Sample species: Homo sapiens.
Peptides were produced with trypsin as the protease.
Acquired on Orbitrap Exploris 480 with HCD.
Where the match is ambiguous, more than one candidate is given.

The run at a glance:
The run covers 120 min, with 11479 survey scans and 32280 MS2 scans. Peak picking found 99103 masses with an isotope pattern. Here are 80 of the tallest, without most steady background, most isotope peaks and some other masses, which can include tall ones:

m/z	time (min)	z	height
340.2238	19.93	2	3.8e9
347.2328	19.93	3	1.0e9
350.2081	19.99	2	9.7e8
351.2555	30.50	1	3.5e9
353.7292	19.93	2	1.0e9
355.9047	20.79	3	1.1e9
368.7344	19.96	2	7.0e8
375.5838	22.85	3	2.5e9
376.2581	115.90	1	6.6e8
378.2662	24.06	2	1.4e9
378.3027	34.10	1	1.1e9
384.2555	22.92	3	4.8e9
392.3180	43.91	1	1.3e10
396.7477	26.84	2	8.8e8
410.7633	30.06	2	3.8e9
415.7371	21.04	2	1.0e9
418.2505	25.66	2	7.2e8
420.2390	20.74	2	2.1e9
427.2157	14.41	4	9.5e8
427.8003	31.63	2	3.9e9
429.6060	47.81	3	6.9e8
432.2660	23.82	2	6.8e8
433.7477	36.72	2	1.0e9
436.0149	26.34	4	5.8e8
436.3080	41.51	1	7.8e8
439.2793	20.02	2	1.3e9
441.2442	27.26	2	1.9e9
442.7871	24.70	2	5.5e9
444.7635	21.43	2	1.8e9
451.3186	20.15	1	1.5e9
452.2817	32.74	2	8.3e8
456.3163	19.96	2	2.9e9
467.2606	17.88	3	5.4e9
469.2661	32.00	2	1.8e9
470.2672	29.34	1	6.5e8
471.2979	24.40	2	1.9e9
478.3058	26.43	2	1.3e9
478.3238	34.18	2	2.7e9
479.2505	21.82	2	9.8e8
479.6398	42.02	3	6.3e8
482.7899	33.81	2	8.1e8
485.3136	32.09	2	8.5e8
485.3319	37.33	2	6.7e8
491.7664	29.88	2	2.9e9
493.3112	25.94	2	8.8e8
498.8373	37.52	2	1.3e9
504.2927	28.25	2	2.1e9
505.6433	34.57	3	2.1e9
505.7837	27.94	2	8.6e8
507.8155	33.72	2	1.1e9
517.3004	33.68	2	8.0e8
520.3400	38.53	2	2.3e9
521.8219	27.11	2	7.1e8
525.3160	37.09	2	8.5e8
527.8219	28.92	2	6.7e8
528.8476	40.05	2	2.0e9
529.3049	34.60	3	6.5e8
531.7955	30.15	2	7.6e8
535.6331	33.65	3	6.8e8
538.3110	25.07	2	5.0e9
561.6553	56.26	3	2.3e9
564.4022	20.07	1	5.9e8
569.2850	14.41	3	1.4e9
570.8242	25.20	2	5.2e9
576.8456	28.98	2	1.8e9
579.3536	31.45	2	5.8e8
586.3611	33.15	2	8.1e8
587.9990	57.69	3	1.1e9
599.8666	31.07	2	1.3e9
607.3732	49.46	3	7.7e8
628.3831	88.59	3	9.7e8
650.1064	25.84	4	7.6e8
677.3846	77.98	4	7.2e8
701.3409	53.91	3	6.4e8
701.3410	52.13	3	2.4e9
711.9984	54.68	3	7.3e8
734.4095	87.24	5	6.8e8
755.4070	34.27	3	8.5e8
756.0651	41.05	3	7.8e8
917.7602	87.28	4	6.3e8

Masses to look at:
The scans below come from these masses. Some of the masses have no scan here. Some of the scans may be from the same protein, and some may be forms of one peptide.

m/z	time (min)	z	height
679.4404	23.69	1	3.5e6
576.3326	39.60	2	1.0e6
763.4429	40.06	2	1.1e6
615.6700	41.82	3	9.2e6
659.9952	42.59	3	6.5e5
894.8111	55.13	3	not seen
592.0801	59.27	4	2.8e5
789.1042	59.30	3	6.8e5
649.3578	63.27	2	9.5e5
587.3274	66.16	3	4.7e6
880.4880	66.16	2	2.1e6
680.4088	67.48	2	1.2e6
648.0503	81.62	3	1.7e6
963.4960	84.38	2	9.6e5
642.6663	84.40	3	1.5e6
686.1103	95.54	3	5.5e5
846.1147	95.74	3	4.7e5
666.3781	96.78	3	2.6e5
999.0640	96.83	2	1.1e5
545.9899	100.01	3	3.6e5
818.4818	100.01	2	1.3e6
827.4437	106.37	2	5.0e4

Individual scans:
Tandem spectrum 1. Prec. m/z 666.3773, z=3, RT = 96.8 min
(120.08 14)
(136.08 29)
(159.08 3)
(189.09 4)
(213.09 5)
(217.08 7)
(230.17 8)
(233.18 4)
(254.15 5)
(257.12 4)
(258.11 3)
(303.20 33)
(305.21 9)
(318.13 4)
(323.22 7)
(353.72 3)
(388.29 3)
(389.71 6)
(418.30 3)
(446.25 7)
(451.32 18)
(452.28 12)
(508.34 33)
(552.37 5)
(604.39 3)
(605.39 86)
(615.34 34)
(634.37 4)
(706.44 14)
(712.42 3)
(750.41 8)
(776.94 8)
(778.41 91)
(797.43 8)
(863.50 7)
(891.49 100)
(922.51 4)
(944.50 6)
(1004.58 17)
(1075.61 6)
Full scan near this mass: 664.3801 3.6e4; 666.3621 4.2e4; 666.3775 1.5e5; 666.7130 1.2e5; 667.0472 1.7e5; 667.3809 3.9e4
Peak annotations: y1 451.32, y2 508.34, y3 605.39, y3++ 303.20, y4 706.44, y4++ 353.72, y6 922.51, b1 452.28, b2 615.34, b3 778.41, b4 891.49, b5 1004.58, b6 1075.61, a3 750.41, a4 863.50, internal-AS 159.08, internal-SE-CO 189.09, internal-SE 217.08, internal-SET 318.13, immonium F 120.08, immonium Y 136.08, tag ion 305.21
Likeliest peptide: (+304.21)-FYYLIASETPGK(+304.21), confident, 99%
Protein: Kallistatin (SERPINA4, P29622)

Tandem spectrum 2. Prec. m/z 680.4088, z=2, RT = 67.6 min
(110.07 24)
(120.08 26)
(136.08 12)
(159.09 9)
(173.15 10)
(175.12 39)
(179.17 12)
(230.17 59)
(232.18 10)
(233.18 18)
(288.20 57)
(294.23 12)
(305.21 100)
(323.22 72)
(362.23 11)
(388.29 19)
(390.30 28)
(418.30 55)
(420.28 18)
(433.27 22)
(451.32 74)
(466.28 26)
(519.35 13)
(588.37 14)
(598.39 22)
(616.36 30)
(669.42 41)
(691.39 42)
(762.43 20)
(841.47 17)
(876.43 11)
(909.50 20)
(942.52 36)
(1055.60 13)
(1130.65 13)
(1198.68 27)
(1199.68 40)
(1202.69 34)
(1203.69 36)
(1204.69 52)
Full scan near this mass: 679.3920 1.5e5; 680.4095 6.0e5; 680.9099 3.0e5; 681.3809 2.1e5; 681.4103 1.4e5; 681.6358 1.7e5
Peak annotations: y1 451.32, y2 598.39, y3 669.42, y5 841.47, y6 942.52, b1 418.30, b2 519.35, b4 691.39, b5 762.43, b6 909.50, a1 390.30, immonium F 120.08, tag ion 305.21
Likeliest peptide: (+304.21)-ITGDAFK(+304.21), confident, 98%
Protein: Far upstream element-binding protein 3 (FUBP3, Q96I24)

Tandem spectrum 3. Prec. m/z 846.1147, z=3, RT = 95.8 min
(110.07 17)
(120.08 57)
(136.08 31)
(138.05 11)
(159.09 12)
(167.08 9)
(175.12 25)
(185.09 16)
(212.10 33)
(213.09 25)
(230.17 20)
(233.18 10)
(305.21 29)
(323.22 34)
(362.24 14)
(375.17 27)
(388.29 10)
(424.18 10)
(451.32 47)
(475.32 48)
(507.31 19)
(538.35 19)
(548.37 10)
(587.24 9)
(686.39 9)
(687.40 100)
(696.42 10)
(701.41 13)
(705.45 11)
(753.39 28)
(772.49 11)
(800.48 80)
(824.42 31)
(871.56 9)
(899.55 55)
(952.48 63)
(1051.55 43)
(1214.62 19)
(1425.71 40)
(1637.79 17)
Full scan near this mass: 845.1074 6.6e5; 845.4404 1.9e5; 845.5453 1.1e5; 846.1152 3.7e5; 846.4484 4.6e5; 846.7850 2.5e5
Peak annotations: y1 175.12, y6 753.39, y7 824.42, y8 952.48, y9 1051.55, y10 1214.62, y12 1425.71, y14 1637.79, b1 362.24, b2 475.32, b4 687.40, b5 800.48, b6 899.55, a5 772.49, a6 871.56, internal-PD-CO 185.09, internal-PN 212.10, internal-PD 213.09, internal-PNY 375.17, internal-PDPN 424.18, internal-PDPNY 587.24, immonium Y 136.08, tag ion 305.21
Likeliest peptide: (+304.21)-GLPDLVPDPNYVQASTYVQR, confident, 99%
Protein: Lysyl oxidase homolog 1 (LOXL1, Q08397)

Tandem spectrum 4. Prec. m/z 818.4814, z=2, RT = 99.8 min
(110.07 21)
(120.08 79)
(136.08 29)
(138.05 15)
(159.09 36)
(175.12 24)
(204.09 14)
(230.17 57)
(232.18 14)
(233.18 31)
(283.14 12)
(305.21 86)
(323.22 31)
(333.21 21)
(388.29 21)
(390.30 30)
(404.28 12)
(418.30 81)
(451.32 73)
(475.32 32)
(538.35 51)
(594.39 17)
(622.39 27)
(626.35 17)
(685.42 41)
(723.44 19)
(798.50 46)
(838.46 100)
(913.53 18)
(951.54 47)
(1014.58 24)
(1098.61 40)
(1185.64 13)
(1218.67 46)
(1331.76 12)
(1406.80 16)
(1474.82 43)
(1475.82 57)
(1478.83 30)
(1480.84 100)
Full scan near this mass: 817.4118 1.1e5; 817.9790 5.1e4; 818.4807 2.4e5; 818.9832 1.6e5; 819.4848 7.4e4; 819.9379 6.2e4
Peak annotations: y1 451.32, y2 538.35, y3 685.42, y4 798.50, y5 913.53, y6 1014.58, y8 1218.67, b1 418.30, b2 475.32, b3 622.39, b4 723.44, b5 838.46, b6 951.54, b7 1098.61, b8 1185.64, a1 390.30, a3 594.39, immonium F 120.08, tag ion 305.21
Likeliest peptide: (+304.21)-LGFTDLFSK(+304.21), confident, 99%
Protein: Kallistatin (SERPINA4, P29622)

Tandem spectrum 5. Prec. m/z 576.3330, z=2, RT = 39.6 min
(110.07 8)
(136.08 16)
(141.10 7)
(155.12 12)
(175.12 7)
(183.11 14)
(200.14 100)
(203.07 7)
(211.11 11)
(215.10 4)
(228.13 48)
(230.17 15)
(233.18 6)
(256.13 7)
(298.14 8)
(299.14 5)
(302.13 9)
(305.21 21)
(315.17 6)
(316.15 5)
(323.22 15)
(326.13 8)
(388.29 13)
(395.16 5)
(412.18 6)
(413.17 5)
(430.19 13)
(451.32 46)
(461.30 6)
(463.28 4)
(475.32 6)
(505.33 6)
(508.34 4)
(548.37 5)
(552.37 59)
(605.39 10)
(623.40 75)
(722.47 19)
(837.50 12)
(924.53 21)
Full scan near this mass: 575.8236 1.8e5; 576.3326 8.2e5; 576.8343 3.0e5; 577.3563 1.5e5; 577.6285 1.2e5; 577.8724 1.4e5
Peak annotations: y1 451.32, y2 552.37, y3 623.40, y4 722.47, y5 837.50, y6 924.53, b2 228.13, b3 315.17, b4 430.19, y3-H2O 605.39, b2-NH3 211.11, b3-NH3 298.14, b4-H2O 412.18, b4-NH3 413.17, a2 200.14, internal-SD 203.07, internal-DV 215.10, internal-SDV 302.13, internal-LSD 316.15, tag ion 305.21
Likeliest peptide: NLSDVATK(+304.21), confident, 99%
Protein: Junction plakoglobin (JUP, P14923)

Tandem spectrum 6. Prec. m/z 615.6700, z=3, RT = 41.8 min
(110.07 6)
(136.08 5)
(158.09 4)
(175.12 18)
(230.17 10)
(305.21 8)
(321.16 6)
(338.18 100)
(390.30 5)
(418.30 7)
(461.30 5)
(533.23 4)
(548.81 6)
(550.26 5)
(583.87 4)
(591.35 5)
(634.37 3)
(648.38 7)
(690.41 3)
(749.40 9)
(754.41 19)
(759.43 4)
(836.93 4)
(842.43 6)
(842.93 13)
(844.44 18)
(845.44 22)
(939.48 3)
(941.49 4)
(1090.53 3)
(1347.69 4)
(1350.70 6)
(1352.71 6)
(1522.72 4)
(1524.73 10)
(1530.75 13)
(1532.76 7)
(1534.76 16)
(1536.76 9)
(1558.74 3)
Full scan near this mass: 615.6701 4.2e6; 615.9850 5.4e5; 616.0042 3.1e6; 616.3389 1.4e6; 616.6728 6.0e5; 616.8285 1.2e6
Peak annotations: y1 175.12, y2 338.18, y4 550.26, y6++ 548.81, b1 418.30, b3 634.37, b4 749.40, b5++ 591.35, b6++ 648.38, b8++ 754.41, y1-NH3 158.09, y2-NH3 321.16, y4-NH3 533.23, a1 390.30, internal-DK(+304.21)NP 759.43, immonium Y 136.08, tag ion 305.21
Likeliest peptide: (+304.21)-ISEDK(+304.21)NPDYR, confident, 99%
Protein: Junction plakoglobin (JUP, P14923)

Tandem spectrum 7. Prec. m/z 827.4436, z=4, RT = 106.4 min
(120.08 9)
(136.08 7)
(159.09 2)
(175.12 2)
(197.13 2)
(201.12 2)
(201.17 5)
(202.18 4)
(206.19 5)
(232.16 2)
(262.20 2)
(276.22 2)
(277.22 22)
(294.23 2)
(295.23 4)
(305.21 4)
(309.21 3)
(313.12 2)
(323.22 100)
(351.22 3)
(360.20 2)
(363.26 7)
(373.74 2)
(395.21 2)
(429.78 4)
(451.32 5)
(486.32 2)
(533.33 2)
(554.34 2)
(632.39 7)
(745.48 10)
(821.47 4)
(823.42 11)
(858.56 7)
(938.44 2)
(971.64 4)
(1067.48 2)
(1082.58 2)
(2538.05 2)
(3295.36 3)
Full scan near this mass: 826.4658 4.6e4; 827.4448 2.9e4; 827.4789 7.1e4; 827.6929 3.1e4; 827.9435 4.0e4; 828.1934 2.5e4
Peak annotations: y1 175.12, y3 360.20, y7 823.42, y8 938.44, y9 1067.48, b2 533.33, b3 632.39, b4 745.48, b5 858.56, b6 971.64, immonium F 120.08, immonium Y 136.08, tag ion 305.21
Likeliest peptide: (+304.21)-DLVILLYETALLSSGFSLEDPQTHANR, probable, 90%
Protein: Heat shock protein HSP 90-alpha (HSP90AA1, P07900)

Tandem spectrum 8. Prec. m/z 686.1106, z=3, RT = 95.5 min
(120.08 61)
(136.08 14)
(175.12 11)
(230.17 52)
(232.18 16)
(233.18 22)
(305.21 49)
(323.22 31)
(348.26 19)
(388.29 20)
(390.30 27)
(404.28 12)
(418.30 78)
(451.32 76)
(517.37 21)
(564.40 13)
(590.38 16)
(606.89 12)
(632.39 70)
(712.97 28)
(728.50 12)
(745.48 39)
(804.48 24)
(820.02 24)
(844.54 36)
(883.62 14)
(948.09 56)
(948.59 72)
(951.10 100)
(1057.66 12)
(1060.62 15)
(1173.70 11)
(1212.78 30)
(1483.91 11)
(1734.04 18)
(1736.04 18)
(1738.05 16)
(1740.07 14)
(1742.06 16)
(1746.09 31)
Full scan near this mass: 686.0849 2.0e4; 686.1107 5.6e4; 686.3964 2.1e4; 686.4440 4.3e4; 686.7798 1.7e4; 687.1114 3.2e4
Peak annotations: y1 451.32, y2 883.62, y5 1212.78, y5++ 606.89, y7++ 712.97, y9++ 820.02, b1 418.30, b2 517.37, b3 632.39, b4 745.48, b5 844.54, b7 1060.62, b8 1173.70, a1 390.30, tag ion 305.21
Likeliest peptide: (+304.21)-IVDLVSELK(+304.21)K(+304.21), confident, 99%
Protein: Kallistatin (SERPINA4, P29622)

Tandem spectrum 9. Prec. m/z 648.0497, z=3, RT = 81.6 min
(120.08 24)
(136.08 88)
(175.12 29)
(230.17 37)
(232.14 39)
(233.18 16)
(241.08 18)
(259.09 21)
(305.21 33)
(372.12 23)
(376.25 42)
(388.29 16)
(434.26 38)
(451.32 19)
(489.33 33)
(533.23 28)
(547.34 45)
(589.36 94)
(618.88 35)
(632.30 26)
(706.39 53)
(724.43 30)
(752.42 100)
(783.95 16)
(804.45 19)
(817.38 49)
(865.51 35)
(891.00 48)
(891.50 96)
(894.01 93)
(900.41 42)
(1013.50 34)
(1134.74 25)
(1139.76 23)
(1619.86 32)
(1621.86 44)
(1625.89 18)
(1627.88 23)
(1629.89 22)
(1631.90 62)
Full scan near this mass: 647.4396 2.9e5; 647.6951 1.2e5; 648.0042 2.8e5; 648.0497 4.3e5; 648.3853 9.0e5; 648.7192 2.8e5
Peak annotations: y1 175.12, y6 706.39, y10++ 783.95, b1 376.25, b2 489.33, b4 804.45, b5++ 618.88, immonium F 120.08, tag ion 305.21
Likeliest peptide: (+304.21)-ALWEK(+304.21)PFISSR, confident, 99%
Protein: Kallistatin (SERPINA4, P29622)
Looks chimeric with: (+304.21)-GLNYIIM(+15.99)GQVGEDGR (3+, m/z 648.00): y2 232.14, y5 533.23, b3 589.36, y6 632.30, b4 752.42, y8 817.38, b5 865.51

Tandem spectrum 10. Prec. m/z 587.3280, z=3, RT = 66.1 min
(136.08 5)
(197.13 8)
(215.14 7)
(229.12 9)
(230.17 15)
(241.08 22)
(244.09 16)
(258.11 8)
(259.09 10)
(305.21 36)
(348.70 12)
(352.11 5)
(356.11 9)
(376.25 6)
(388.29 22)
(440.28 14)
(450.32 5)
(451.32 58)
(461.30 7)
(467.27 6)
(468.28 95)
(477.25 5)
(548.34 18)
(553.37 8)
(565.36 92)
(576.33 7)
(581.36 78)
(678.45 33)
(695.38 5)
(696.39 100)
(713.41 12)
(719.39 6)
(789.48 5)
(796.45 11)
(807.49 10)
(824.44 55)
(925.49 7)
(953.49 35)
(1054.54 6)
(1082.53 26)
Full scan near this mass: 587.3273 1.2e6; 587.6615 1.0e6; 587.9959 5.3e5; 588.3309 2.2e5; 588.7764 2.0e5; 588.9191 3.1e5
Peak annotations: y1 451.32, y2 565.36, y3 678.45, y4 807.49, b1 468.28, b2 581.36, b3 696.39, b4 824.44, b5 953.49, b6 1082.53, y2-NH3 548.34, y4-H2O 789.48, a1 440.28, a2 553.37, a4 796.45, a5 925.49, a6 1054.54, internal-ID 229.12, internal-EE-H2O 241.08, internal-DQ 244.09, internal-QE 258.11, internal-EE 259.09, immonium Y 136.08, tag ion 305.21
Likeliest peptide: (+304.21)-YIDQEELNK(+304.21), confident, 99%
Protein: Heat shock protein HSP 90-alpha (HSP90AA1, P07900) (or a close relative)

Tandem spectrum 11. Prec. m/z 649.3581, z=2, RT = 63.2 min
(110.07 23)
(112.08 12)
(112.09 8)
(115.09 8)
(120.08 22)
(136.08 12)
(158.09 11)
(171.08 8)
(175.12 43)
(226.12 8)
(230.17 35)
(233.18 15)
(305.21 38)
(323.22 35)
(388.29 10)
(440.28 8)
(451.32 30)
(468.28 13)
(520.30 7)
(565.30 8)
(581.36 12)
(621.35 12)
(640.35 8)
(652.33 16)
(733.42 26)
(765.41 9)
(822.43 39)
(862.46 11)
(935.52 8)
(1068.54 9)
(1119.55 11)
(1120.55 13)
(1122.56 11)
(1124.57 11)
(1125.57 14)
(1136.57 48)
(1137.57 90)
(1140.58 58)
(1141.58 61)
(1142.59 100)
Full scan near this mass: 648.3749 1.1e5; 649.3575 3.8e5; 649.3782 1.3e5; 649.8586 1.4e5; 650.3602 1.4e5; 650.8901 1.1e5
Peak annotations: y1 175.12, y7 733.42, y8 862.46, b2 565.30, b3 652.33, b4 765.41, b5 822.43, b6 935.52, y1-NH3 158.09, p-H2O++ 640.35, immonium R-NH3 112.09, tag ion 305.21
Likeliest peptide: (+304.21)-MESLGITSR, confident, 99%
Protein: Complement component C8 alpha chain (C8A, P07357)

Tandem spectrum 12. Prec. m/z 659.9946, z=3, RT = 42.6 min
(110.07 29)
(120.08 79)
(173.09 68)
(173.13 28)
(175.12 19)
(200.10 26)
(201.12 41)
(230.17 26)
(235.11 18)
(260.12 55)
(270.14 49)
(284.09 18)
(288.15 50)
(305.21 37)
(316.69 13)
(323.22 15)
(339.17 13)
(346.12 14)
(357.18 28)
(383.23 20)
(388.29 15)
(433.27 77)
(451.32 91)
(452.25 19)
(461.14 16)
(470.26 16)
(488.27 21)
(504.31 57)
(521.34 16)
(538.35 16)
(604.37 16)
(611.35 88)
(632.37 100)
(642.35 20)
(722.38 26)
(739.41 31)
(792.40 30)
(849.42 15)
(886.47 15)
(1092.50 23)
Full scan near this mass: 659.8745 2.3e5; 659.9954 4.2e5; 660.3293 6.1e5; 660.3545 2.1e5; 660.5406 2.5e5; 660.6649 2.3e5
Peak annotations: y1 451.32, y2 611.35, y3 739.41, y4 886.47, b1 433.27, b2 504.31, b3 632.37, b4 792.40, b5 849.42, b7 1092.50, y3-NH3 722.38, a3 604.37, internal-AQ 200.10, internal-QC(+57.02)G 346.12, internal-C(+57.02)GQD 461.14, immonium F 120.08, tag ion 305.21
Likeliest peptide: (+304.21)-QAQC(+57.02)GQDFQC(+57.02)K(+304.21), confident, 99%
Protein: Complement component C8 alpha chain (C8A, P07357)

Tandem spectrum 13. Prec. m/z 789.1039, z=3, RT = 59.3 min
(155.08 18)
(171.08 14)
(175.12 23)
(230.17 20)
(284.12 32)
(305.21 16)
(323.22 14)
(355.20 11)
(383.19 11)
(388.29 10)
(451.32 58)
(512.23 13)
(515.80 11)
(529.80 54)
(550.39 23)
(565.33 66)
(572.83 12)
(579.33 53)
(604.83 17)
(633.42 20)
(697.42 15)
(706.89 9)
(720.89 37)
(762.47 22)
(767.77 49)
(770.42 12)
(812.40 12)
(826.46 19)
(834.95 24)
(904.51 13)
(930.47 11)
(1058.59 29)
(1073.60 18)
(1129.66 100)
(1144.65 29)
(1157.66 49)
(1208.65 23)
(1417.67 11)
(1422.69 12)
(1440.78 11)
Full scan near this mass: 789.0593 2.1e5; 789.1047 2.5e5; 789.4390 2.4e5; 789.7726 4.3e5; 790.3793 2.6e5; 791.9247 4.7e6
Peak annotations: y1 451.32, y2 550.39, y3 697.42, y4 826.46, y8 1208.65, y8++ 604.83, b6 904.51, b8 1058.59, b8++ 529.80, b9 1157.66, b9++ 579.33, b12 1440.78, b12++ 720.89, b13++ 770.42, b14++ 834.95, y3-CH4SO 633.42, y4-CH4SO 762.47, y8-CH4SO 1144.65, y8-CH4SO++ 572.83, a9 1129.66, p-CH4SO+++ 767.77, internal-GP 155.08, internal-PGE 284.12, internal-VPGE 383.19, internal-PGEVE 512.23, tag ion 305.21
Likeliest peptide: (+304.21)-RTEGVGPGVPGEVEM(+15.99)VK(+304.21), confident, 99%
Protein: Mitogen-activated protein kinase 3 (MAPK3, P27361)

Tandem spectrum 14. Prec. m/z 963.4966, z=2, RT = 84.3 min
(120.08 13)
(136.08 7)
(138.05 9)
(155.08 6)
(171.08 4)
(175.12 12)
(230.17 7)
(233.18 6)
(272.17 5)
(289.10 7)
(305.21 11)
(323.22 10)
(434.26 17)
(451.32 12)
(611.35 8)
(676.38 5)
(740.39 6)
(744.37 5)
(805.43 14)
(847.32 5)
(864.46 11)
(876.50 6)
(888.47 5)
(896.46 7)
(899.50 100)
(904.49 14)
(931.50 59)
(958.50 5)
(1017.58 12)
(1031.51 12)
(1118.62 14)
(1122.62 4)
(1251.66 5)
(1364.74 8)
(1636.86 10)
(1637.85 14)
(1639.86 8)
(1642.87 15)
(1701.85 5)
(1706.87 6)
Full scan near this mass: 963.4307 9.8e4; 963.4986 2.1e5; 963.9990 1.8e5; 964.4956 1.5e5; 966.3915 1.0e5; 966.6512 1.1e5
Peak annotations: y1 175.12, b1 434.26, b3 676.38, b4 805.43, b5 904.49, b6 1017.58, b7 1118.62, y6-CH4SO 744.37, y8-CH4SO 958.50, a5 876.50, p-CH4SO++ 931.50, tag ion 305.21
Likeliest peptide: (+304.21)-EIEEVLTPEM(+15.99)LM(+15.99)R, confident, 99%
Protein: Kallistatin (SERPINA4, P29622)

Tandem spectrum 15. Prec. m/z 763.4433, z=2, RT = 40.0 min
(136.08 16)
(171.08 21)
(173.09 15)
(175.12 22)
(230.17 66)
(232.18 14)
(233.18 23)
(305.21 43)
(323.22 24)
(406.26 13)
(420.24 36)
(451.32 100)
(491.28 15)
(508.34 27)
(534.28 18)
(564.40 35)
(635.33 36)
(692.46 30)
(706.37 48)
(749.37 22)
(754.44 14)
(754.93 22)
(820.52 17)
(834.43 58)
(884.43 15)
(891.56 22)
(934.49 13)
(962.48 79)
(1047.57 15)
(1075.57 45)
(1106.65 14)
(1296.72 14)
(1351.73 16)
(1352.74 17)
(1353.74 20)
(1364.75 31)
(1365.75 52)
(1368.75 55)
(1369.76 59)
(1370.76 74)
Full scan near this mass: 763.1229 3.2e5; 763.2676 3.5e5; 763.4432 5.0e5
Peak annotations: y1 451.32, y2 564.40, y3 692.46, y4 820.52, y5 891.56, y7 1106.65, b1 420.24, b2 534.28, b3 635.33, b4 706.37, b5 834.43, b6 962.48, b7 1075.57, a6 934.49, a7 1047.57, p-H2O++ 754.44, p-NH3++ 754.93, internal-TA 173.09, tag ion 305.21
Likeliest peptide: (+304.21)-DNTAQQIK(+304.21), confident, 99%
Protein: Serpin B3 (SERPINB3, P29508)

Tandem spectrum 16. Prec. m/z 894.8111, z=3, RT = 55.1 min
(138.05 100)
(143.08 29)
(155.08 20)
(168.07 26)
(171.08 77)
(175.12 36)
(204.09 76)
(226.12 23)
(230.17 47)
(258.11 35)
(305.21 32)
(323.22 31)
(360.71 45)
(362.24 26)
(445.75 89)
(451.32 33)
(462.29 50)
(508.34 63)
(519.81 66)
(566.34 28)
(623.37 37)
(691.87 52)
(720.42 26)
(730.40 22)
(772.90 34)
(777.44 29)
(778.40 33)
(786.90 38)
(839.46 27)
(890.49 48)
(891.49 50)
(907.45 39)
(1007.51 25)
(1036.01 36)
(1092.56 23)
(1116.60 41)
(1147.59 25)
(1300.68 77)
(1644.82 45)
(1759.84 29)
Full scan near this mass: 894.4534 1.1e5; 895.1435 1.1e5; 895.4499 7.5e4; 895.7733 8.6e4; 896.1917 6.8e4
Peak annotations: y1 175.12, y8 778.40, y9 891.49, y11 1116.60, y13 1300.68, y16 1644.82, y17 1759.84, b3++ 462.29, b4++ 519.81, b7++ 691.87, tag ion 305.21
Likeliest peptide: (+304.21)-K(+304.21)AN(+0.98)N(+0.98)SQEPSPQLASSVASTR, probable, 90%
Protein: PDZ and LIM domain protein 5 (PDLIM5, Q96HC4)

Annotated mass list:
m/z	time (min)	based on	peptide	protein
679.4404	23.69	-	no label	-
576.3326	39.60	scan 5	NLSDVATK(+304.21)	JUP
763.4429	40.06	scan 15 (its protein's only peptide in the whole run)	(+304.21)-DNTAQQIK(+304.21)	SERPINB3 (rests on one peptide)
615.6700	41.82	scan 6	(+304.21)-ISEDK(+304.21)NPDYR	JUP
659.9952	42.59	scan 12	(+304.21)-QAQC(+57.02)GQDFQC(+57.02)K(+304.21)	C8A
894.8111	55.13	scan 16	(+304.21)-K(+304.21)AN(+0.98)N(+0.98)SQEPSPQLASSVASTR	PDLIM5
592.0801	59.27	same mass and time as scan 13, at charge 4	(+304.21)-RTEGVGPGVPGEVEM(+15.99)VK(+304.21)	MAPK3
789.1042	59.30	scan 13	(+304.21)-RTEGVGPGVPGEVEM(+15.99)VK(+304.21)	MAPK3
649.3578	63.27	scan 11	(+304.21)-MESLGITSR	C8A
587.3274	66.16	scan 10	(+304.21)-YIDQEELNK(+304.21)	HSP90AA1 (or a close relative)
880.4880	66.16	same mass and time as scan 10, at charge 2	(+304.21)-YIDQEELNK(+304.21)	HSP90AA1 (or a close relative)
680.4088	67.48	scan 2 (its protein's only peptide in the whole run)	(+304.21)-ITGDAFK(+304.21)	FUBP3 (rests on one peptide)
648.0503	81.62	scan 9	(+304.21)-ALWEK(+304.21)PFISSR	SERPINA4
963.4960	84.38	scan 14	(+304.21)-EIEEVLTPEM(+15.99)LM(+15.99)R	SERPINA4
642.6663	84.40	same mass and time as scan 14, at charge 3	(+304.21)-EIEEVLTPEM(+15.99)LM(+15.99)R	SERPINA4
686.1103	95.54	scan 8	(+304.21)-IVDLVSELK(+304.21)K(+304.21)	SERPINA4
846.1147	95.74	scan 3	(+304.21)-GLPDLVPDPNYVQASTYVQR	LOXL1
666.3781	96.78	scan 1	(+304.21)-FYYLIASETPGK(+304.21)	SERPINA4
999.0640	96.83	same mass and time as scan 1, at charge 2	(+304.21)-FYYLIASETPGK(+304.21)	SERPINA4
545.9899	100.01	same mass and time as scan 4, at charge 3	(+304.21)-LGFTDLFSK(+304.21)	SERPINA4
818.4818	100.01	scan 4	(+304.21)-LGFTDLFSK(+304.21)	SERPINA4
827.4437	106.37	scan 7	(+304.21)-DLVILLYETALLSSGFSLEDPQTHANR	HSP90AA1

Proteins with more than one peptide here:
- Scans 1, 4, 8, 9 and 14: 5 peptides of Kallistatin (SERPINA4, P29622). These scans cover residues 62-73, 194-203, 217-227, 288-300 and 336-344 of its 427 residues.
- Scans 5 and 6: 2 peptides of Junction plakoglobin (JUP, P14923). These scans cover residues 378-385 and 652-661 of its 745 residues.
- Scans 7 and 10: 2 peptides of Heat shock protein HSP 90-alpha (HSP90AA1, P07900). These scans cover residues 284-292 and 661-687 of its 732 residues. 1 of the peptides could also come from a close relative.
- Scans 11 and 12: 2 peptides of Complement component C8 alpha chain (C8A, P07357). These scans cover residues 93-103 and 362-370 of its 584 residues.